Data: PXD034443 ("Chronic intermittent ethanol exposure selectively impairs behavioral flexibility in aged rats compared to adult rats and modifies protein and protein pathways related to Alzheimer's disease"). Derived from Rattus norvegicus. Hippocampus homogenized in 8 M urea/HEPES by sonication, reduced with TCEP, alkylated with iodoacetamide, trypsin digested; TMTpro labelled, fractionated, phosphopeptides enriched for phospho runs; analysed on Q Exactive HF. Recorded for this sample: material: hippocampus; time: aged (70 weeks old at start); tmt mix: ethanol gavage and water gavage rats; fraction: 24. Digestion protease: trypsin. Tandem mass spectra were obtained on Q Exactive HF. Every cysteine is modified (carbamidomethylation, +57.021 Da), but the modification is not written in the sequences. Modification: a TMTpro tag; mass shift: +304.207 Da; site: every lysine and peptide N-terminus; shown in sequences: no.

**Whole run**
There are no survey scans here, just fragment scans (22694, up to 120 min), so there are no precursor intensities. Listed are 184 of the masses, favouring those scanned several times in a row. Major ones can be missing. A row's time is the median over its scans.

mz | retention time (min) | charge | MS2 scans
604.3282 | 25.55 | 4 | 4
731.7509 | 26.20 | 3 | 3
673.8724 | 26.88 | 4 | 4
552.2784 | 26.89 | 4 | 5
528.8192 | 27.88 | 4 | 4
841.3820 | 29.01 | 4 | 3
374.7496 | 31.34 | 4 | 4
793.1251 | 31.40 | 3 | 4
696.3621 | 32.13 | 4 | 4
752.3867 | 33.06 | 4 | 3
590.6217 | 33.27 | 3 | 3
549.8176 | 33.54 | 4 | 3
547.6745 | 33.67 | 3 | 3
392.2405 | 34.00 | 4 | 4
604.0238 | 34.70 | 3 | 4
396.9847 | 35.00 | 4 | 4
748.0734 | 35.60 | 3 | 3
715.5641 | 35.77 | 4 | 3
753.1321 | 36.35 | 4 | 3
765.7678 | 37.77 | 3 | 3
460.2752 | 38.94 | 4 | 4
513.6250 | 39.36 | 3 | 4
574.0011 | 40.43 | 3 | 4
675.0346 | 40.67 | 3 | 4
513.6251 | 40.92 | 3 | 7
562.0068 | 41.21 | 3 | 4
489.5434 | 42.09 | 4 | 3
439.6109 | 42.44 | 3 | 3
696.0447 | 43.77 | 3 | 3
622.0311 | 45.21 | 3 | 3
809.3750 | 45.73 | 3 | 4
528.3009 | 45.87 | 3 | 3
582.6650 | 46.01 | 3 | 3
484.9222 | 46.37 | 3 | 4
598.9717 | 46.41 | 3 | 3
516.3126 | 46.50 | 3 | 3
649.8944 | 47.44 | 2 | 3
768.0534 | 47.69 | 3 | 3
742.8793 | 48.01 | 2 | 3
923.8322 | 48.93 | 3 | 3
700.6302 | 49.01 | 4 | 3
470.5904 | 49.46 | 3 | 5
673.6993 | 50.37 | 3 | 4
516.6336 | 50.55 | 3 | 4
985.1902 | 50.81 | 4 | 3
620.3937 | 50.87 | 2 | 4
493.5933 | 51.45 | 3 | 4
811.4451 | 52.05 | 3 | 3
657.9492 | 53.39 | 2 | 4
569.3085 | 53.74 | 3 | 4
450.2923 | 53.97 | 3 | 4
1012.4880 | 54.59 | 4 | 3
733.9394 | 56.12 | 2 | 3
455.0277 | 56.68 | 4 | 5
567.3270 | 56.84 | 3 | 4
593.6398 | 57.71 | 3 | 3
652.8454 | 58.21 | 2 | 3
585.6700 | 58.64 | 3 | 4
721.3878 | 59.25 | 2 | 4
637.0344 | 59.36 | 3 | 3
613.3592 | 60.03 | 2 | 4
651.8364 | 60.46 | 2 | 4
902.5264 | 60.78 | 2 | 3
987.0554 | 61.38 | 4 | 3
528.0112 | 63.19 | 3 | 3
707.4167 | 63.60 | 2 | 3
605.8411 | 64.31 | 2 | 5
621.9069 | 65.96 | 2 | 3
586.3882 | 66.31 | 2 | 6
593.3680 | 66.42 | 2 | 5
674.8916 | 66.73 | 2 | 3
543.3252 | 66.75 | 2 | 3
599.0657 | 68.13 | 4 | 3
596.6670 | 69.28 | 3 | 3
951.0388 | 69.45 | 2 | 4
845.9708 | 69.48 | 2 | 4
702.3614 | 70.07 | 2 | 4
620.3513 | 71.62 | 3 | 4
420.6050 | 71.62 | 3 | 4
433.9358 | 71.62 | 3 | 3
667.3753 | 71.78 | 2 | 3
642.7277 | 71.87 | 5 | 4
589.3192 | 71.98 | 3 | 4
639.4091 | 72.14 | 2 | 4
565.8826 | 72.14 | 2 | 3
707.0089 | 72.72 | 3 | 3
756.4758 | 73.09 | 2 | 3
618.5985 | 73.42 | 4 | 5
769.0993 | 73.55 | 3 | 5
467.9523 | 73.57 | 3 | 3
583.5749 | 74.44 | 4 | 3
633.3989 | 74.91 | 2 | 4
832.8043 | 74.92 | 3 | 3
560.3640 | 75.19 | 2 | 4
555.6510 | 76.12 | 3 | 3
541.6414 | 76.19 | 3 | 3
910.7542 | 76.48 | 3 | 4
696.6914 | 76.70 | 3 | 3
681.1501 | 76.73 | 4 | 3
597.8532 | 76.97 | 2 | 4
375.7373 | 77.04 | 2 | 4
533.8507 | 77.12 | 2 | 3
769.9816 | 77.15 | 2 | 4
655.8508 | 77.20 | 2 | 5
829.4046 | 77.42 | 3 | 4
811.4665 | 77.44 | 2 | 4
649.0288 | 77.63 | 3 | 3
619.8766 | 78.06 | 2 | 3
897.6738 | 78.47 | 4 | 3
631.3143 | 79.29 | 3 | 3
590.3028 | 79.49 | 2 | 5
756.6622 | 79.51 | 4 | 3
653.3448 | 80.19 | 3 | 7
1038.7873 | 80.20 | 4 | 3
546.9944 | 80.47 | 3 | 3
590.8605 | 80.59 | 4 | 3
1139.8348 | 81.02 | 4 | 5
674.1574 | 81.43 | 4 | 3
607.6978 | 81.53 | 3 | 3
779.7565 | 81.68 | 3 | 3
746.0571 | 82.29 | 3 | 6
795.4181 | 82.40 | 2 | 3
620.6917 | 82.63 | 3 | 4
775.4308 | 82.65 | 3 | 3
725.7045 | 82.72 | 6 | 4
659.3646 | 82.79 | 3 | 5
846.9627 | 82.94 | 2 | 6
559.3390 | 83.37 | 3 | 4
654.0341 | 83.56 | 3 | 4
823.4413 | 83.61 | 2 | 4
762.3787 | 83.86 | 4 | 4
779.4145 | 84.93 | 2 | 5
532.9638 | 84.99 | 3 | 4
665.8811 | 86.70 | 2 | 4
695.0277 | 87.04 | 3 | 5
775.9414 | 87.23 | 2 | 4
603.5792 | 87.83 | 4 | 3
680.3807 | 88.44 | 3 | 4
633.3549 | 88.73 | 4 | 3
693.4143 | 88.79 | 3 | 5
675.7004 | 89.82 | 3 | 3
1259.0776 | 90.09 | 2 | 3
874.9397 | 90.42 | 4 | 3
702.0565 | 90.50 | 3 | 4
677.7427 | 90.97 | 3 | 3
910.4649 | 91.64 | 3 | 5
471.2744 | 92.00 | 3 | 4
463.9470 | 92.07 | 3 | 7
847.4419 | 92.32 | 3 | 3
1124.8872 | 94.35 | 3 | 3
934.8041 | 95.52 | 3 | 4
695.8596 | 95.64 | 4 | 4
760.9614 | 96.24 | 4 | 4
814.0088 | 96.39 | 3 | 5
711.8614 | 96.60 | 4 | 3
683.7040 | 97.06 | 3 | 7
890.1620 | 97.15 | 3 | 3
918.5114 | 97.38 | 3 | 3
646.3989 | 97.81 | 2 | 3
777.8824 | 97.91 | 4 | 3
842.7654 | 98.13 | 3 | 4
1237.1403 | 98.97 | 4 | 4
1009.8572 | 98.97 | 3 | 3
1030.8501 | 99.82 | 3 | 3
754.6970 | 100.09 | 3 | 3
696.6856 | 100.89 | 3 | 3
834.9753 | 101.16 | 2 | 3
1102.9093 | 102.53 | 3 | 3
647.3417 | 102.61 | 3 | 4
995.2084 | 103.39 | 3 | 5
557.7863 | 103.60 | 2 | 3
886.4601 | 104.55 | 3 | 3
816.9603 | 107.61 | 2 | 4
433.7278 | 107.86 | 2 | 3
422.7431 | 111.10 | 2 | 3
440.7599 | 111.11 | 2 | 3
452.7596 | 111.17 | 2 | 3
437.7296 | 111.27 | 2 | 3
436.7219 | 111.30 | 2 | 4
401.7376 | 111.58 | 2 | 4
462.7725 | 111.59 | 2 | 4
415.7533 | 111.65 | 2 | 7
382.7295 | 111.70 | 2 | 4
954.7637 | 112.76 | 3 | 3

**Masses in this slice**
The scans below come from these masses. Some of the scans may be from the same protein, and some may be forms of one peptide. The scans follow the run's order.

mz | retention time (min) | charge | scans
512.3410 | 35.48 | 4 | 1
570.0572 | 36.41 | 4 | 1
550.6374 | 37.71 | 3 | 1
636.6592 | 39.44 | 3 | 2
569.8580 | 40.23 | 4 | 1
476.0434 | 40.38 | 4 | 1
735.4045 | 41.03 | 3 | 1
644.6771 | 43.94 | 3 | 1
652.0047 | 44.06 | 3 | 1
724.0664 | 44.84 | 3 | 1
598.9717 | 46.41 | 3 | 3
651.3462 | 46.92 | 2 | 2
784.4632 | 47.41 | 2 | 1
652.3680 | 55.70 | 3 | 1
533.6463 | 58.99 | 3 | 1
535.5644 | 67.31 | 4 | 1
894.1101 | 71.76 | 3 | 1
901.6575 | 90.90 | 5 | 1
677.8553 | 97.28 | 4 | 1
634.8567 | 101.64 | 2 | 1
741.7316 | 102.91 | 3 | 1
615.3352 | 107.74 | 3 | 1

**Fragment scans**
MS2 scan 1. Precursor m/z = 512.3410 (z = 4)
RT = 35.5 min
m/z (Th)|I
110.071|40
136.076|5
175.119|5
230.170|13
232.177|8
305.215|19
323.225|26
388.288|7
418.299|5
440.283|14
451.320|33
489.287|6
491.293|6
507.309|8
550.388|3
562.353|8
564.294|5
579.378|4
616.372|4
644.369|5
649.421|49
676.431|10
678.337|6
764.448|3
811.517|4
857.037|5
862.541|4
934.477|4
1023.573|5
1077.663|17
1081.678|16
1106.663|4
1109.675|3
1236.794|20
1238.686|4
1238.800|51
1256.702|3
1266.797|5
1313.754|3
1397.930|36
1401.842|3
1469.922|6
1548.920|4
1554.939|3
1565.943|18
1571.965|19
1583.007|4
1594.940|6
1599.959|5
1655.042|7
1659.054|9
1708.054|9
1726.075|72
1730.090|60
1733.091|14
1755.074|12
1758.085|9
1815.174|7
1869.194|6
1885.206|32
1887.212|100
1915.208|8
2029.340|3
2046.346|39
Sequence: IKKDPTK (strong)
Source protein: Glycogen phosphorylase, brain form (Pygb, P53534)
Ion assignments:
451.32 y1
649.42 y3
764.45 y4
418.30 b1
1397.93 b4
2046.35 precursor
305.22 intact tag

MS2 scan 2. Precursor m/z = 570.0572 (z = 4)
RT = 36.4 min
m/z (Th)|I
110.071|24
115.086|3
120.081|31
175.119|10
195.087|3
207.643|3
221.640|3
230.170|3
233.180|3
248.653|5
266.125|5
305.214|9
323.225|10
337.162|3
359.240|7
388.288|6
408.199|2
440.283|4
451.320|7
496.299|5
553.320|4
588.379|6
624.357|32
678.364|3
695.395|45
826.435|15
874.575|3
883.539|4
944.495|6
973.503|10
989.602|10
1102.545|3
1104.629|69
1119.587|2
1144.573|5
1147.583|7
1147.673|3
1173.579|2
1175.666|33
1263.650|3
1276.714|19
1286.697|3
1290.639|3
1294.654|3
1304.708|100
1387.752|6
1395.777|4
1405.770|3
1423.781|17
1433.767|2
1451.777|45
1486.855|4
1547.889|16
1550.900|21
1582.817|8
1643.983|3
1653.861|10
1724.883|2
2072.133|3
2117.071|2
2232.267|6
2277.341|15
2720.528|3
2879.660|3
Sequence: HKDDAEFMAAGHALR (very strong)
Source protein: Extracellular leucine-rich repeat and fibronectin type III domain containing 1 (Elfn1, D3ZZ44)
Ion assignments:
175.12 y1
359.24 y3
496.30 y4
248.65 y4^2
553.32 y5
624.36 y6
695.40 y7
826.44 y8
973.50 y9
1102.55 y10
1173.58 y11
221.64 b1^2
874.58 b2
989.60 b3
1104.63 b4
1175.67 b5
1304.71 b6
1451.78 b7
1582.82 b8
1653.86 b9
1724.88 b10
678.36 y7-NH3
1286.70 b6-H2O
1433.77 b7-H2O
1147.67 a5
1276.71 a6
1423.78 a7
195.09 internal GH
266.13 internal AGH
337.16 internal AAGH
110.07 immonium H
120.08 immonium F
305.21 intact tag

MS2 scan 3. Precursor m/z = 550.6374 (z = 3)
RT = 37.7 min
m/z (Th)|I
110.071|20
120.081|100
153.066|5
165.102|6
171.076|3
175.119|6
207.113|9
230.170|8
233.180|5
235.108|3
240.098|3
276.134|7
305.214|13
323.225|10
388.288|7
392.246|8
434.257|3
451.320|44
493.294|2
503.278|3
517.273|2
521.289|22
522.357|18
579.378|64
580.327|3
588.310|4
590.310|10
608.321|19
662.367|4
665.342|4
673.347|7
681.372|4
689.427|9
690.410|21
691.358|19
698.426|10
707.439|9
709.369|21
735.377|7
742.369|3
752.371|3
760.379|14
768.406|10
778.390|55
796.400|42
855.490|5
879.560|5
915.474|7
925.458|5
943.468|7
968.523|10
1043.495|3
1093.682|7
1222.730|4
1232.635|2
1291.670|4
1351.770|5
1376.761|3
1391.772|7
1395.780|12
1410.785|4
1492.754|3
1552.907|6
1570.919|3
Sequence: SESTSFQGAK (very strong)
Source protein: Extracellular leucine-rich repeat and fibronectin type III domain containing 1 (Elfn1, D3ZZ44)
Ion assignments:
451.32 y1
522.36 y2
579.38 y3
707.44 y4
392.25 b1
521.29 b2
608.32 b3
709.37 b4
796.40 b5
943.47 b6
689.43 y4-H2O
690.41 y4-NH3
503.28 b2-H2O
590.31 b3-H2O
691.36 b4-H2O
778.39 b5-H2O
925.46 b6-H2O
493.29 a2
580.33 a3
681.37 a4
768.41 a5
915.47 a6
207.11 internal SF-CO
235.11 internal SF
276.13 internal FQ
120.08 immonium F
305.21 intact tag

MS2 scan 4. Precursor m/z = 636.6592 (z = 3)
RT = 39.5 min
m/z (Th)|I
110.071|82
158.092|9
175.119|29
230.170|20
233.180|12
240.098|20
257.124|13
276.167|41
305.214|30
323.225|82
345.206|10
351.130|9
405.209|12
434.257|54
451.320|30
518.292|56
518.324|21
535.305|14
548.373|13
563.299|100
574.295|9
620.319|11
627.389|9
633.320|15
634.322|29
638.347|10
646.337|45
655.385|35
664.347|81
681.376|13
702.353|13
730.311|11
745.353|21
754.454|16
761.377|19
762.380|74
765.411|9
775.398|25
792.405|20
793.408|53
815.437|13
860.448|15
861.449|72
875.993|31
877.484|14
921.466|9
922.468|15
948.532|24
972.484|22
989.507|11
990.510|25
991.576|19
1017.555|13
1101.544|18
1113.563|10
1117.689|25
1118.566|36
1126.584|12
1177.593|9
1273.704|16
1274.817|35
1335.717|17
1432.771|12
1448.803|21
Sequence: EETQQQVQDLETR (very strong)
Source protein: Homer protein homolog 3 (Homer3, Q9Z2X5)
Ion assignments:
175.12 y1
276.17 y2
405.21 y3
518.29 y4
633.32 y5
761.38 y6
860.45 y7
434.26 b1
563.30 b2
664.35 b3
792.41 b4
158.09 y1-NH3
646.34 b3-H2O
535.31 a2
305.21 intact tag

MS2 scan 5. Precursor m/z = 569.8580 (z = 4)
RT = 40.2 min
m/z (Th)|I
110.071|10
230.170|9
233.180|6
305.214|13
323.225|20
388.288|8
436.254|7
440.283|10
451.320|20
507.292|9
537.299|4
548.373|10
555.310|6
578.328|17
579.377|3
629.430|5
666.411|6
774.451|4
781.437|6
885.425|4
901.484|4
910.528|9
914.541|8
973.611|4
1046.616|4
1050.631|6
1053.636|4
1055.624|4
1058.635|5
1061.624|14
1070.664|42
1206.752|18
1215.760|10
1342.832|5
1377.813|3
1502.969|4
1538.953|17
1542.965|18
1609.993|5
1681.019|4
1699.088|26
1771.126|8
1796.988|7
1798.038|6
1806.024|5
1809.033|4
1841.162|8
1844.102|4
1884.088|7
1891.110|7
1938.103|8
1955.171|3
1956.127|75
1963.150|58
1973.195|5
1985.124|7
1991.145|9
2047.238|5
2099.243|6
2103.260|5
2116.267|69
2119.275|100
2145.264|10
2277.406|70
Sequence: MAAPVKPPATRPK (very strong)
Source protein: SLIT-ROBO Rho GTPase-activating protein 2 (Srgap2, D4A208)
Ion assignments:
451.32 y1
548.37 y2
973.61 y6
1070.66 y7
1502.97 y8
1699.09 y10
1841.16 y12
436.25 b1
507.29 b2
578.33 b3
774.45 b5
1206.75 b6
1053.64 y7-NH3
305.21 intact tag

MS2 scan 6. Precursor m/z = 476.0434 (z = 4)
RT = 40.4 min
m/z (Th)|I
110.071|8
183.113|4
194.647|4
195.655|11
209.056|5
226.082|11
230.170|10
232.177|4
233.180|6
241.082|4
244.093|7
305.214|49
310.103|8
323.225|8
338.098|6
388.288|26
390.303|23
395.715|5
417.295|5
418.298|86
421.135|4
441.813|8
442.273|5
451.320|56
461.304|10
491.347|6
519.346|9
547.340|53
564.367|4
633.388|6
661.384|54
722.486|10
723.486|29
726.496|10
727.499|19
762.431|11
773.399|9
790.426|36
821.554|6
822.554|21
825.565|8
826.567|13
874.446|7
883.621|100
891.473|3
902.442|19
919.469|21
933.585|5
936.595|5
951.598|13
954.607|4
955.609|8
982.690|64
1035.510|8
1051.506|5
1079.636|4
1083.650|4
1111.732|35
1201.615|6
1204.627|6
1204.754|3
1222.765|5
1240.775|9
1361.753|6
Sequence: IENEEVKK (very strong)
Source protein: SLIT-ROBO Rho GTPase-activating protein 2 (Srgap2, D4A208)
Ion assignments:
451.32 y1
883.62 y2
982.69 y3
1111.73 y4
1240.78 y5
418.30 b1
547.34 b2
661.38 b3
790.43 b4
919.47 b5
1222.77 y5-H2O
773.40 b4-NH3
902.44 b5-NH3
390.30 a1
519.35 a2
633.39 a3
762.43 a4
891.47 a5
226.08 internal EN-H2O
244.09 internal EN
305.21 intact tag

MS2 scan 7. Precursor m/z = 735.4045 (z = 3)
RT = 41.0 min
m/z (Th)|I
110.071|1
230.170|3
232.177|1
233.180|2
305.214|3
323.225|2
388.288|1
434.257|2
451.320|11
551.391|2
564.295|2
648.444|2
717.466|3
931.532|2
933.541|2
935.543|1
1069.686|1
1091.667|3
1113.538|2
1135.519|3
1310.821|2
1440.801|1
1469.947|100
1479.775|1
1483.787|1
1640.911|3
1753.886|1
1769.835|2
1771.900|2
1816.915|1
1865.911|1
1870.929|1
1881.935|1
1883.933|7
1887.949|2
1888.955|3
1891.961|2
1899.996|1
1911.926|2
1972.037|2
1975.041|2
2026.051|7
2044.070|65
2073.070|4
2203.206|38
Sequence: GSDSIAYDKGEK with a sodium ion in place of a proton (+21.982 Da); the site is not settled (weak)
Source protein: Alpha-adducin (Add1, Q63028), if the peptide is right
Ion assignments:
451.32 y1
1069.69 y4
1440.80 y7
1640.91 y9
564.30 b3
1135.52 b8
1753.89 b11
305.21 intact tag

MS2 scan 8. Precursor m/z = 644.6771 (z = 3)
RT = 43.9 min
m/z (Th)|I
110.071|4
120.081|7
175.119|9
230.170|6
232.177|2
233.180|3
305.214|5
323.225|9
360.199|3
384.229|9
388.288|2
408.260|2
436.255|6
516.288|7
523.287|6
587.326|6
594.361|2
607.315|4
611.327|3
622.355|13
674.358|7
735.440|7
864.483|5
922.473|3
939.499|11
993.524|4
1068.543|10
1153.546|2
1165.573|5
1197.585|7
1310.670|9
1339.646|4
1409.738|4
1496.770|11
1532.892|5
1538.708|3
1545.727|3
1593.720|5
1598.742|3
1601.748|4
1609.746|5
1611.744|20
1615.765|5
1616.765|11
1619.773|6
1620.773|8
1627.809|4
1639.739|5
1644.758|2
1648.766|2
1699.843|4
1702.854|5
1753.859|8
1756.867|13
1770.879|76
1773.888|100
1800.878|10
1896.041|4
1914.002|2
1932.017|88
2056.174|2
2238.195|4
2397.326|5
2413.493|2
Sequence: MSVIEEGDCKR (very strong)
Source protein: Glycogen phosphorylase, brain form (Pygb, P53534)
Ion assignments:
175.12 y1
384.23 y3^2
939.50 y5
1068.54 y6
1197.59 y7
1310.67 y8
1409.74 y9
1496.77 y10
436.26 b1
523.29 b2
622.36 b3
735.44 b4
864.48 b5
993.52 b6
1165.57 b8
922.47 y5-NH3
408.26 a1
594.36 a3
1932.02 precursor
305.21 intact tag

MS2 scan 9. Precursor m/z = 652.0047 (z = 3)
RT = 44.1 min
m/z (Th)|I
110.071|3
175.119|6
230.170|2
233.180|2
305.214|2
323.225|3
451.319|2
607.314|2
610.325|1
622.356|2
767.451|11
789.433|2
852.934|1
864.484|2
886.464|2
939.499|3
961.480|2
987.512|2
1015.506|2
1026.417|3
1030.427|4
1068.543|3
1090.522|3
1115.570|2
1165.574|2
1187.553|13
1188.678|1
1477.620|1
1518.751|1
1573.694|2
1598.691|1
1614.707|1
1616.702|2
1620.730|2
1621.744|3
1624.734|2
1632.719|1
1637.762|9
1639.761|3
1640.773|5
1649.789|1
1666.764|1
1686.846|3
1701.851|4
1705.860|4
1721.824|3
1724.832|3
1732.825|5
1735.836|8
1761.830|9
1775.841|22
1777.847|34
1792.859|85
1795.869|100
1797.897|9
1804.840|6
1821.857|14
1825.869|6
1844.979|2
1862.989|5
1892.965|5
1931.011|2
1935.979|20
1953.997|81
Sequence: MSVIEEGDCKR, carrying a sodium ion in place of a proton (+21.982 Da) at an undetermined site (weak)
Source protein: Glycogen phosphorylase, brain form (Pygb, P53534), if the peptide is right
Ion assignments:
175.12 y1
767.45 y3
939.50 y5
1090.52 y6
1518.75 y10
622.36 b3
864.48 b5
1015.51 b6
1187.55 b8
987.51 a6
1954.00 precursor
305.21 intact tag

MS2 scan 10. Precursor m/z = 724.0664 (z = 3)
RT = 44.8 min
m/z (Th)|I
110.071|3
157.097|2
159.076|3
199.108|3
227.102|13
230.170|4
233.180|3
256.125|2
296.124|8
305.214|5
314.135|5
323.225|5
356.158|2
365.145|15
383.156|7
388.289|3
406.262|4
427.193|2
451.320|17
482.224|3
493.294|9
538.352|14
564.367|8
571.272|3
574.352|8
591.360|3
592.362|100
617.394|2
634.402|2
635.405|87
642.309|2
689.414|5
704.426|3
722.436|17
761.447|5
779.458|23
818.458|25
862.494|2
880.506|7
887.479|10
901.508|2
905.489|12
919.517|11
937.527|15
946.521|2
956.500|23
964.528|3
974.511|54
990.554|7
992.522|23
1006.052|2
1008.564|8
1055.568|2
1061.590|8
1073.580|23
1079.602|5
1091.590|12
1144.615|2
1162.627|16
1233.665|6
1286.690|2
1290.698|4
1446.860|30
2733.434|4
Sequence: TSVPESSVAAGTGSPSK (very strong)
Source protein: LIM and calponin homology domains 1 (Limch1, A0A8I5XVC5)
Ion assignments:
451.32 y1
538.35 y2
635.41 y3
722.44 y4
779.46 y5
880.51 y6
937.53 y7
1008.56 y8
1079.60 y9
406.26 b1
493.29 b2
592.36 b3
689.41 b4
818.46 b5
905.49 b6
992.52 b7
1091.59 b8
1162.63 b9
1233.67 b10
617.39 y3-H2O
704.43 y4-H2O
761.45 y5-H2O
862.49 y6-H2O
919.52 y7-H2O
990.55 y8-H2O
1061.59 y9-H2O
574.35 b3-H2O
887.48 b6-H2O
974.51 b7-H2O
1073.58 b8-H2O
1144.62 b9-H2O
564.37 a3
964.53 a7
159.08 internal GT
199.11 internal PE-CO
227.10 internal PE
296.12 internal PES-H2O
314.14 internal PES
571.27 internal PESSVA
305.21 intact tag

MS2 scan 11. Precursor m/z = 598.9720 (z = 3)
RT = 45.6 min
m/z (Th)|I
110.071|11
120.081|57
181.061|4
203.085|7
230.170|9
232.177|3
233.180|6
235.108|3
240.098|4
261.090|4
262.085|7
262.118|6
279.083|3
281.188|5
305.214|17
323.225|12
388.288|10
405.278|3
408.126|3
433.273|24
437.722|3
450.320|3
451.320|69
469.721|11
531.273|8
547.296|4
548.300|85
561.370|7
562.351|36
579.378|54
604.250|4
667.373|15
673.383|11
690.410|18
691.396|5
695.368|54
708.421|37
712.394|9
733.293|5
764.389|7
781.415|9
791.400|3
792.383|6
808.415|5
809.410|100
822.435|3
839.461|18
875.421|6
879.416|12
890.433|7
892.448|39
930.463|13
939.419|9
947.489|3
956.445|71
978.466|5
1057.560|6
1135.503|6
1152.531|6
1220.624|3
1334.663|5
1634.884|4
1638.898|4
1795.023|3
Sequence: QDFNM(ox)MEQK (very strong)
Source protein: Alpha-adducin (Add1, Q63028)
Ion assignments:
451.32 y1
579.38 y2
708.42 y3
839.46 y4
433.27 b1
548.30 b2
695.37 b3
809.41 b4
956.45 b5
561.37 y2-H2O
562.35 y2-NH3
690.41 y3-H2O
691.40 y3-NH3
822.44 y4-NH3
531.27 b2-NH3
791.40 b4-H2O
792.38 b4-NH3
892.45 b5-CH4SO
939.42 b5-NH3
1152.53 b7-CH4SO
405.28 a1
667.37 a3
781.42 a4
261.09 internal ME
262.09 internal NM(ox)
262.12 internal FN
279.08 internal M(ox)M
408.13 internal M(ox)ME
120.08 immonium F
305.21 intact tag

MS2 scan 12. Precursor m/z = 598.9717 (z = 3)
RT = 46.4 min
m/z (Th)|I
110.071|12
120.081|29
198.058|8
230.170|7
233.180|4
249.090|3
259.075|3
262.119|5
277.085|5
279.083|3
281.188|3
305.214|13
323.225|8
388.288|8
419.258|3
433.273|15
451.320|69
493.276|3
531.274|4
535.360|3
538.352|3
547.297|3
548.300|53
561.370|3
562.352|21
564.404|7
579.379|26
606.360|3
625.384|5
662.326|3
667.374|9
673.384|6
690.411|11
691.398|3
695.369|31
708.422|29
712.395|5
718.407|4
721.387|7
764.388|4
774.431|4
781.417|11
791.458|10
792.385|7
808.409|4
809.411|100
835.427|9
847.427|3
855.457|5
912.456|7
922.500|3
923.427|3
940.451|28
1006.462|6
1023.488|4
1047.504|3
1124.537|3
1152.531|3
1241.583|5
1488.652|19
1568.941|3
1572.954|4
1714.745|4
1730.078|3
The same precursor as scan 11. A modification may sit on another residue here, which would move the fragments between the two sites. Shared peaks include scan 11's b1, b2, b3, b4, y1, y2 and y3.
Sequence: QDFNMM(ox)EQK (very strong)
Source protein: Alpha-adducin (Add1, Q63028)
Ion assignments:
451.32 y1
579.38 y2
708.42 y3
855.46 y4
433.27 b1
548.30 b2
695.37 b3
809.41 b4
940.45 b5
561.37 y2-H2O
562.35 y2-NH3
690.41 y3-H2O
691.40 y3-NH3
791.46 y4-CH4SO
922.50 y5-CH4SO
531.27 b2-NH3
792.39 b4-NH3
923.43 b5-NH3
1023.49 b6-CH4SO
1152.53 b7-CH4SO
667.37 a3
781.42 a4
912.46 a5
249.09 internal M(ox)E-CO
259.08 internal M(ox)E-H2O
262.12 internal FN
277.09 internal M(ox)E
279.08 internal MM(ox)
120.08 immonium F
305.21 intact tag

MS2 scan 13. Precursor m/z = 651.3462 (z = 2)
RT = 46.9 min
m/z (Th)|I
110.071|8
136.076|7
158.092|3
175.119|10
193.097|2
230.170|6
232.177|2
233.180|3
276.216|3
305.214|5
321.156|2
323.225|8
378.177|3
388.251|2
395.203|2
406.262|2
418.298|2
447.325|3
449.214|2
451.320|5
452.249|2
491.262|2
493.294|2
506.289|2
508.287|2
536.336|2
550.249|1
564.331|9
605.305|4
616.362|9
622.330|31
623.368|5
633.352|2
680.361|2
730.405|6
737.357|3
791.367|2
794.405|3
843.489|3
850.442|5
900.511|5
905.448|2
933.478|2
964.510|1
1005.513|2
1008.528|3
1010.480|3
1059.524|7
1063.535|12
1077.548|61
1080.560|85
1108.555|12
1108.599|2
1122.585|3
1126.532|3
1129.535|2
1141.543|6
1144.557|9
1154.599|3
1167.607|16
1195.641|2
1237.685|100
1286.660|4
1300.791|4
Sequence: M(ox)LDNLGYR (very strong)
Source protein: Alpha-adducin (Add1, Q63028) (or a close relative)
Ion assignments:
175.12 y1
395.20 y3
508.29 y4
622.33 y5
737.36 y6
850.44 y7
452.25 b1
680.36 b3
794.41 b4
964.51 b6
158.09 y1-NH3
321.16 y2-NH3
378.18 y3-NH3
491.26 y4-NH3
605.31 y5-NH3
616.36 b3-CH4SO
730.41 b4-CH4SO
843.49 b5-CH4SO
900.51 b6-CH4SO
136.08 immonium Y
305.21 intact tag

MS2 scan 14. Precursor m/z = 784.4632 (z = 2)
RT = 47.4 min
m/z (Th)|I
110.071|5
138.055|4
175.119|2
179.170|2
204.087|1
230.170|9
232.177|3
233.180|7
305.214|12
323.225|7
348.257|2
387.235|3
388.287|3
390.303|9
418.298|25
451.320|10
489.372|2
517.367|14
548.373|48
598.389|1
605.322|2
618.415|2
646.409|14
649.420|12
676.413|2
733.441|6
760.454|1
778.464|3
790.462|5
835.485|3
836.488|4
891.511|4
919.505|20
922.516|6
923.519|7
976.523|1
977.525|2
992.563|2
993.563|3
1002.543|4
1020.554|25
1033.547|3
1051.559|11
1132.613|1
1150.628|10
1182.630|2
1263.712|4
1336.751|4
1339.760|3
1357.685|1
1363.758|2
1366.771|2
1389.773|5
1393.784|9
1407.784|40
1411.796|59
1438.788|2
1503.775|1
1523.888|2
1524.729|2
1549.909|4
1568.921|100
Sequence: LVESGETPK (very strong)
Source protein: Extracellular leucine-rich repeat and fibronectin type III domain containing 1 (Elfn1, D3ZZ44)
Ion assignments:
451.32 y1
548.37 y2
649.42 y3
778.46 y4
835.49 y5
922.52 y6
1051.56 y7
1150.63 y8
418.30 b1
517.37 b2
646.41 b3
733.44 b4
790.46 b5
919.51 b6
1020.55 b7
760.45 y4-H2O
1033.55 y7-H2O
1132.61 y8-H2O
1002.54 b7-H2O
390.30 a1
489.37 a2
618.42 a3
891.51 a6
992.56 a7
305.21 intact tag

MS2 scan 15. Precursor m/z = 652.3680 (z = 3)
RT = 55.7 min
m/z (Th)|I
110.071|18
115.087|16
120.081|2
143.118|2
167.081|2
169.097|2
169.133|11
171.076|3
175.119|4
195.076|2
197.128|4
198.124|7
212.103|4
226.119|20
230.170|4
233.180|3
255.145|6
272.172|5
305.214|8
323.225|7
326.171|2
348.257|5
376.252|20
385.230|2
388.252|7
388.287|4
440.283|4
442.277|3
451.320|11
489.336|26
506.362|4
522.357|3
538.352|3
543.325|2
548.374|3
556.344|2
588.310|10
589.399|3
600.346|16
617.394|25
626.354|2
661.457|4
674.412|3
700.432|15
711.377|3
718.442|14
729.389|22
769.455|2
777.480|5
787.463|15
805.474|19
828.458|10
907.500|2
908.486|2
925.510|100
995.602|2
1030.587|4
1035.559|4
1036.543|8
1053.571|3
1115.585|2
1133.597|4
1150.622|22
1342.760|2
Sequence: ALQTSPQPVEGTGLPR (very strong)
Source protein: Inositol hexakisphosphate and diphosphoinositol-pentakisphosphate kinase 1 (Ppip5k1, P0C644)
Ion assignments:
175.12 y1
272.17 y2
442.28 y4
543.33 y5
600.35 y6
729.39 y7
828.46 y8
925.51 y9
1053.57 y10
1150.62 y11
376.25 b1
489.34 b2
617.39 b3
718.44 b4
805.47 b5
1030.59 b7
255.15 y2-NH3
711.38 y7-H2O
907.50 y9-H2O
908.49 y9-NH3
1035.56 y10-H2O
1036.54 y10-NH3
1133.60 y11-NH3
700.43 b4-H2O
787.46 b5-H2O
348.26 a1
589.40 a3
777.48 a5
169.13 internal PV-CO
197.13 internal PV
198.12 internal PQ-CO
226.12 internal PQ
326.17 internal PVE
305.21 intact tag

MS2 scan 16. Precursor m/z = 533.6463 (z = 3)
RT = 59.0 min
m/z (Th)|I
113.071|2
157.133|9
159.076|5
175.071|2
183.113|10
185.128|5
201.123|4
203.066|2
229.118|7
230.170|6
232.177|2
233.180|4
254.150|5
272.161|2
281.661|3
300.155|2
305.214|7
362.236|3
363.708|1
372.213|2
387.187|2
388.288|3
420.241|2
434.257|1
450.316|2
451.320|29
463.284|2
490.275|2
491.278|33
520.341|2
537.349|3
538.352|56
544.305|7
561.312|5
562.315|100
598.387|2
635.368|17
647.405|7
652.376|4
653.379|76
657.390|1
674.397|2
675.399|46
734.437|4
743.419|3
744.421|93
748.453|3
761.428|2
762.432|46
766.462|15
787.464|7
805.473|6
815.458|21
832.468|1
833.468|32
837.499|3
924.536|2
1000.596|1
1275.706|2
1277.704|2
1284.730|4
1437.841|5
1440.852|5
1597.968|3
Sequence: GEALSALDSK (very strong)
Source protein: Vesicle-trafficking protein SEC22b (Sec22b, Q4KM74)
Ion assignments:
451.32 y1
538.35 y2
653.38 y3
766.46 y4
837.50 y5
924.54 y6
362.24 b1
491.28 b2
562.32 b3
675.40 b4
762.43 b5
833.47 b6
520.34 y2-H2O
635.37 y3-H2O
748.45 y4-H2O
544.31 b3-H2O
657.39 b4-H2O
744.42 b5-H2O
815.46 b6-H2O
463.28 a2
647.41 a4
734.44 a5
805.47 a6
157.13 internal AL-CO
159.08 internal SA
175.07 internal DS-CO
183.11 internal LS-H2O
185.13 internal AL
201.12 internal LS
203.07 internal DS
229.12 internal LD
254.15 internal ALS-H2O
272.16 internal ALS
300.16 internal ALD
387.19 internal SALD
305.21 intact tag

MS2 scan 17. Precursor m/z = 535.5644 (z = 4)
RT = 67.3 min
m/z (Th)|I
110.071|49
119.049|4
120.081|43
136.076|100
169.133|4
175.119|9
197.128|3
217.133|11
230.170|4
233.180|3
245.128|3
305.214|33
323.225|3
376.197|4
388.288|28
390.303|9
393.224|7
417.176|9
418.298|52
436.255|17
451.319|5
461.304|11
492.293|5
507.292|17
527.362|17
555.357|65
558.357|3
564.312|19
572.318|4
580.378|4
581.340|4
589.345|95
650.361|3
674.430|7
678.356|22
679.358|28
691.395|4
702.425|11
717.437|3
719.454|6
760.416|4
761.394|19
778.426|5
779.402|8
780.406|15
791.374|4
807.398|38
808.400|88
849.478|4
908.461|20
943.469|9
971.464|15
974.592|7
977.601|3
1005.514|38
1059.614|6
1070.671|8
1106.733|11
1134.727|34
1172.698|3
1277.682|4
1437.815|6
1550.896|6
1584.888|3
Sequence: LHFKPFGDPVFAR (very strong)
Source protein: Structural maintenance of chromosomes flexible hinge domain containing 1 (Smchd1, A0A8I6GAU4)
Ion assignments:
175.12 y1
393.22 y3
492.29 y4
589.35 y5
761.39 y7
908.46 y8
1005.51 y9
1437.82 y10
1584.89 y11
418.30 b1
555.36 b2
702.43 b3
1134.73 b4
1550.90 b8
376.20 y3-NH3
572.32 y5-NH3
390.30 a1
527.36 a2
674.43 a3
1106.73 a4
169.13 internal PV-CO
197.13 internal PV
217.13 internal PF-CO
245.13 internal PF
417.18 internal PFGD
580.38 internal FK
717.44 internal HFK
110.07 immonium H
120.08 immonium F
305.21 intact tag

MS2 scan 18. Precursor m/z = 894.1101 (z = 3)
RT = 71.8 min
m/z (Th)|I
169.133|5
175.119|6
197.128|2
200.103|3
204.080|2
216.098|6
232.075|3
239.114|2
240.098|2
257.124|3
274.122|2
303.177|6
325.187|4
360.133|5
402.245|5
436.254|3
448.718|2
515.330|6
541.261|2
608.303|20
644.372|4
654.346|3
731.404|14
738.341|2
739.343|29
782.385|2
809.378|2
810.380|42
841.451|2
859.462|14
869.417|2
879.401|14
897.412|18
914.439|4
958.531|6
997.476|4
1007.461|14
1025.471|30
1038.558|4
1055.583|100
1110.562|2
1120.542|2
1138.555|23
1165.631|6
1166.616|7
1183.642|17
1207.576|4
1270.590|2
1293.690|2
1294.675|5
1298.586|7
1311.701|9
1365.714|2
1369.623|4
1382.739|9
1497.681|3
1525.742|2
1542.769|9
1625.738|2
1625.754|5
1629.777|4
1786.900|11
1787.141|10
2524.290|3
Sequence: MGDMASQLCAQQPVQSELVQR (very strong)
Source protein: SLIT-ROBO Rho GTPase-activating protein 2 (Srgap2, D4A208)
Ion assignments:
175.12 y1
303.18 y2
402.25 y3
515.33 y4
644.37 y5
731.40 y6
859.46 y7
958.53 y8
1055.58 y9
1183.64 y10
1311.70 y11
1382.74 y12
1542.77 y13
436.25 b1
608.30 b3
739.34 b4
810.38 b5
897.41 b6
1025.47 b7
1138.56 b8
1298.59 b9
1369.62 b10
1497.68 b11
1625.74 b12
841.45 y7-H2O
1038.56 y9-NH3
1165.63 y10-H2O
1166.62 y10-NH3
1293.69 y11-H2O
1294.68 y11-NH3
1365.71 y12-NH3
1525.74 y13-NH3
879.40 b6-H2O
1007.46 b7-H2O
1120.54 b8-H2O
782.39 a5
869.42 a6
997.48 a7
1110.56 a8
1270.59 a9
169.13 internal PV-CO
197.13 internal PV
200.10 internal AQ
204.08 internal CA-CO
216.10 internal SQ
232.08 internal CA
257.12 internal QQ
274.12 internal LC
325.19 internal QPV
360.13 internal CAQ
541.26 internal PVQSE
654.35 internal PVQSEL

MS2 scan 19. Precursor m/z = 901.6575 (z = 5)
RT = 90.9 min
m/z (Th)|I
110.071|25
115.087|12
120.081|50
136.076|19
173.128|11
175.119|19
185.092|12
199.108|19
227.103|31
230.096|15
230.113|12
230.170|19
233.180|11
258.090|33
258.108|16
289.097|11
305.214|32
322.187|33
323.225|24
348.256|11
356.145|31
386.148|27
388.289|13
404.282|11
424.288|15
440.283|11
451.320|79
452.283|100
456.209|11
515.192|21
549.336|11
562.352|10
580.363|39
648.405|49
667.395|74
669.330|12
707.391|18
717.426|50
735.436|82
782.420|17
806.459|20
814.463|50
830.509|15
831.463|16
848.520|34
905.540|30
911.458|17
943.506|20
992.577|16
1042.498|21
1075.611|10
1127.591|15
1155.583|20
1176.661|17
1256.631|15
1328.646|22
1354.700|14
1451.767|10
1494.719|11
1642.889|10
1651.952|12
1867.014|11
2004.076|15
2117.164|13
Sequence: FPVSIGSTTQETLMEIGRPTQEIPEEPCQEFSEK as its M+1 isotope (strong)
Source protein: Inositol hexakisphosphate and diphosphoinositol-pentakisphosphate kinase 1 (Ppip5k1, P0C644)
Ion assignments:
451.32 y1
580.36 y2
667.40 y3
814.46 y4
943.51 y5
1328.65 y8
452.28 b1
549.34 b2
648.41 b3
735.44 b4
848.52 b5
905.54 b6
992.58 b7
1451.77 b11
562.35 y2-H2O
717.43 b4-H2O
830.51 b5-H2O
1075.61 b8-H2O
1176.66 b9-H2O
424.29 a1
199.11 internal PT
227.10 internal PE
230.10 internal PC-CO
230.11 internal TQ
258.09 internal PC
258.11 internal QE
289.10 internal CQ
356.15 internal PEE
386.15 internal PCQ
456.21 internal PTQE
515.19 internal EPCQ
120.08 immonium F
305.21 intact tag

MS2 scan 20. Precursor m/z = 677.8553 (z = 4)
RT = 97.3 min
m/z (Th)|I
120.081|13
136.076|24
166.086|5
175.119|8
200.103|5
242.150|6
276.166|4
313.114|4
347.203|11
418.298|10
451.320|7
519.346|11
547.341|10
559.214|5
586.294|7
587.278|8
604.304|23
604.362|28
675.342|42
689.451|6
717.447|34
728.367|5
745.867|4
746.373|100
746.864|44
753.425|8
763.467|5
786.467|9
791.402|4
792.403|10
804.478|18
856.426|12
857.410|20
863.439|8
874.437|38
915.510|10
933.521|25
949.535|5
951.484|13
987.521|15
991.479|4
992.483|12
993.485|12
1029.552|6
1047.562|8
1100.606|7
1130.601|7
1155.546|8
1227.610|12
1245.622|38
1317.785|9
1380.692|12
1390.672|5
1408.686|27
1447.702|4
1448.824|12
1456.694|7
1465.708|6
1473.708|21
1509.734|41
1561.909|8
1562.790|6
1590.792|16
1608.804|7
Sequence: no reliable match

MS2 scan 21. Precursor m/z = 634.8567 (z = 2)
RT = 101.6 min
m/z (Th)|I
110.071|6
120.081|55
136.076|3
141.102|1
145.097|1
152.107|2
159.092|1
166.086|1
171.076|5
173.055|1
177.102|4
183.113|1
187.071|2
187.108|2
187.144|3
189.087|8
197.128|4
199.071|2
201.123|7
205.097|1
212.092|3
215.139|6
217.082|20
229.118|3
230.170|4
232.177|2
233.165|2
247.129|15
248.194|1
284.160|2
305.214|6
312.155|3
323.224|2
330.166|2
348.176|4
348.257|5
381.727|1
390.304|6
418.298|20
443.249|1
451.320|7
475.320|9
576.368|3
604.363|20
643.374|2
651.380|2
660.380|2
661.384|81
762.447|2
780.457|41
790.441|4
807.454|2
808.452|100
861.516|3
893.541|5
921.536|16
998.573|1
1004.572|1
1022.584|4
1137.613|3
Sequence: IGEGFLTDL (very strong)
Source protein: Glycogen phosphorylase, brain form (Pygb, P53534)
Ion assignments:
247.13 y2
348.18 y3
418.30 b1
475.32 b2
604.36 b3
661.38 b4
808.45 b5
921.54 b6
1022.58 b7
1137.61 b8
229.12 y2-H2O
330.17 y3-H2O
443.25 y4-H2O
643.37 b4-H2O
790.44 b5-H2O
1004.57 b7-H2O
390.30 a1
576.37 a3
780.46 a5
893.54 a6
177.10 internal GF-CO
187.07 internal GE
187.14 internal LT-CO
189.09 internal TD-CO
197.13 internal LT-H2O
199.07 internal TD-H2O
205.10 internal GF
215.14 internal LT
217.08 internal TD
120.08 immonium F
305.21 intact tag

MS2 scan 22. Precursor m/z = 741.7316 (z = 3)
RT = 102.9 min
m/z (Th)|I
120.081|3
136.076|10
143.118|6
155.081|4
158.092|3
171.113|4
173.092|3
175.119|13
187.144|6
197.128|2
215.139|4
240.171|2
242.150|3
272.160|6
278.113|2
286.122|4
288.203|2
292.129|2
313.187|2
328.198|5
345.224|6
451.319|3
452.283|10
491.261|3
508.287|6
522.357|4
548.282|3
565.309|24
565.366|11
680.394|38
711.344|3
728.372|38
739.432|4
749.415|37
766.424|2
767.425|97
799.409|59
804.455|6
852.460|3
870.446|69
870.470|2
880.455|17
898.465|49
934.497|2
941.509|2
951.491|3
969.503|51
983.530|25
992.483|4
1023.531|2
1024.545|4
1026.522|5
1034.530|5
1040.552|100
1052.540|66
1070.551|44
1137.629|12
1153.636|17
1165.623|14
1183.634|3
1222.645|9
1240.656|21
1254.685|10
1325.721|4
Sequence: FLDSMATLGLAAYGYGIR (very strong)
Source protein: Glycogen phosphorylase, brain form (Pygb, P53534) (or a close relative)
Ion assignments:
175.12 y1
288.20 y2
345.22 y3
508.29 y4
565.31 y5
728.37 y6
799.41 y7
870.45 y8
983.53 y9
1040.55 y10
1153.64 y11
1254.69 y12
1325.72 y13
452.28 b1
565.37 b2
680.39 b3
767.43 b4
898.47 b5
969.50 b6
1070.55 b7
1183.63 b8
1240.66 b9
158.09 y1-NH3
328.20 y3-NH3
491.26 y4-NH3
548.28 y5-NH3
711.34 y6-NH3
1023.53 y10-NH3
749.42 b4-H2O
880.46 b5-H2O
951.49 b6-H2O
1052.54 b7-H2O
1165.62 b8-H2O
1222.65 b9-H2O
739.43 a4
870.47 a5
941.51 a6
143.12 internal LG-CO
155.08 internal AT-H2O
171.11 internal LG
173.09 internal AT
187.14 internal TL-CO
197.13 internal TL-H2O
215.14 internal TL
242.15 internal GLA
272.16 internal TLG
278.11 internal GYG
292.13 internal AYG
313.19 internal GLAA
120.08 immonium F
136.08 immonium Y

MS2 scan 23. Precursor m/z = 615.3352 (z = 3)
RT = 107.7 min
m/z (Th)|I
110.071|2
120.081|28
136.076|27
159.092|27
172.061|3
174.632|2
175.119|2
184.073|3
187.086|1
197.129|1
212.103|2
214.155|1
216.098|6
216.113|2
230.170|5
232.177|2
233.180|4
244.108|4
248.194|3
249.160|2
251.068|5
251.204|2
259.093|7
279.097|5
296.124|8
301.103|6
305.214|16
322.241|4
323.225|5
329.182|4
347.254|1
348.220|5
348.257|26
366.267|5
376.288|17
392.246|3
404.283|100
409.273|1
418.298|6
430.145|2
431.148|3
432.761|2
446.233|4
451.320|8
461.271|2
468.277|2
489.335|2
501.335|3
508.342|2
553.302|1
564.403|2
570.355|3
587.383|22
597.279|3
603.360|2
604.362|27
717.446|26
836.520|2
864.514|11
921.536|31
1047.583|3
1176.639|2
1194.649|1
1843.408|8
Sequence: LADLFGWSQLIYN (very strong)
Source protein: Alpha-adducin (Add1, Q63028)
Ion assignments:
296.12 y2
418.30 b1
489.34 b2
604.36 b3
717.45 b4
864.51 b5
921.54 b6
1194.65 b8
279.10 y2-NH3
1176.64 b8-H2O
836.52 a5
329.18 internal SQL
120.08 immonium F
136.08 immonium Y
159.09 immonium W
305.21 intact tag

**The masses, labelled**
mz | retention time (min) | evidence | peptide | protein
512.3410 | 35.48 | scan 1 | IKKDPTK | Pygb
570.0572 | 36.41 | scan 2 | HKDDAEFMAAGHALR | Elfn1
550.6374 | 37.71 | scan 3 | SESTSFQGAK | Elfn1
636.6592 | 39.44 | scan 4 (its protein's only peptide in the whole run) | EETQQQVQDLETR | Homer3 (rests on one peptide)
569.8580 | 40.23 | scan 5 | MAAPVKPPATRPK | Srgap2
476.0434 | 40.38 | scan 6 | IENEEVKK | Srgap2
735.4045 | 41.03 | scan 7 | GSDSIAYDKGEK + a sodium ion in place of a proton (+21.982 Da) (site open) (only a guess) | Add1, if the peptide is right
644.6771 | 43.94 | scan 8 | MSVIEEGDCKR | Pygb
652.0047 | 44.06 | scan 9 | MSVIEEGDCKR with a sodium ion in place of a proton (+21.982 Da); the site is not settled (only a guess) | Pygb, if the peptide is right
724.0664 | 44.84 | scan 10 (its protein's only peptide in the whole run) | TSVPESSVAAGTGSPSK | Limch1 (rests on one peptide)
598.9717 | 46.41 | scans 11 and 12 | QDFNM(ox)MEQK | Add1
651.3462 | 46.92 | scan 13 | M(ox)LDNLGYR | Add1 (or a close relative)
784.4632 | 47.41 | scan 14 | LVESGETPK | Elfn1
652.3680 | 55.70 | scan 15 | ALQTSPQPVEGTGLPR | Ppip5k1
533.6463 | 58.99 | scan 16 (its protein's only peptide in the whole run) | GEALSALDSK | Sec22b (rests on one peptide)
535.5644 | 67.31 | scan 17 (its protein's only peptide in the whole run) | LHFKPFGDPVFAR | Smchd1 (rests on one peptide)
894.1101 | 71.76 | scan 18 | MGDMASQLCAQQPVQSELVQR | Srgap2
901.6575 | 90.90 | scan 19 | FPVSIGSTTQETLMEIGRPTQEIPEEPCQEFSEK as its M+1 isotope | Ppip5k1
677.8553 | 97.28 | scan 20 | not assigned | -
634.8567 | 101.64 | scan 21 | IGEGFLTDL | Pygb
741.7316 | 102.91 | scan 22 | FLDSMATLGLAAYGYGIR | Pygb (or a close relative)
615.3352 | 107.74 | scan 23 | LADLFGWSQLIYN | Add1

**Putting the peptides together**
- Scans 1, 8, 21 and 22: 4 peptides of Glycogen phosphorylase, brain form (Pygb, P53534). These scans cover residues 144-161, 429-439, 508-516 and 591-597 of its 838 residues. 1 of the peptides could also come from a close relative. Scan 9 may belong here too.
- Scans 2, 3 and 14: 3 peptides of Extracellular leucine-rich repeat and fibronectin type III domain containing 1 (Elfn1, D3ZZ44). These scans cover residues 511-519, 578-587 and 788-802 of its 829 residues.
- Scans 5, 6 and 18: 3 peptides of SLIT-ROBO Rho GTPase-activating protein 2 (Srgap2, D4A208). These scans cover residues 349-369, 382-389 and 1030-1042 of its 1071 residues.
- Scans 11, 12, 13 and 23: 3 peptides of Alpha-adducin (Add1, Q63028). These scans cover residues 47-55, 155-167 and 383-390 of its 735 residues. 1 of the peptides could also come from a close relative. Scan 7 may belong here too.
- Scans 15 and 19: 2 peptides of Inositol hexakisphosphate and diphosphoinositol-pentakisphosphate kinase 1 (Ppip5k1, P0C644). These scans cover residues 957-972 and 1342-1375 of its 1434 residues.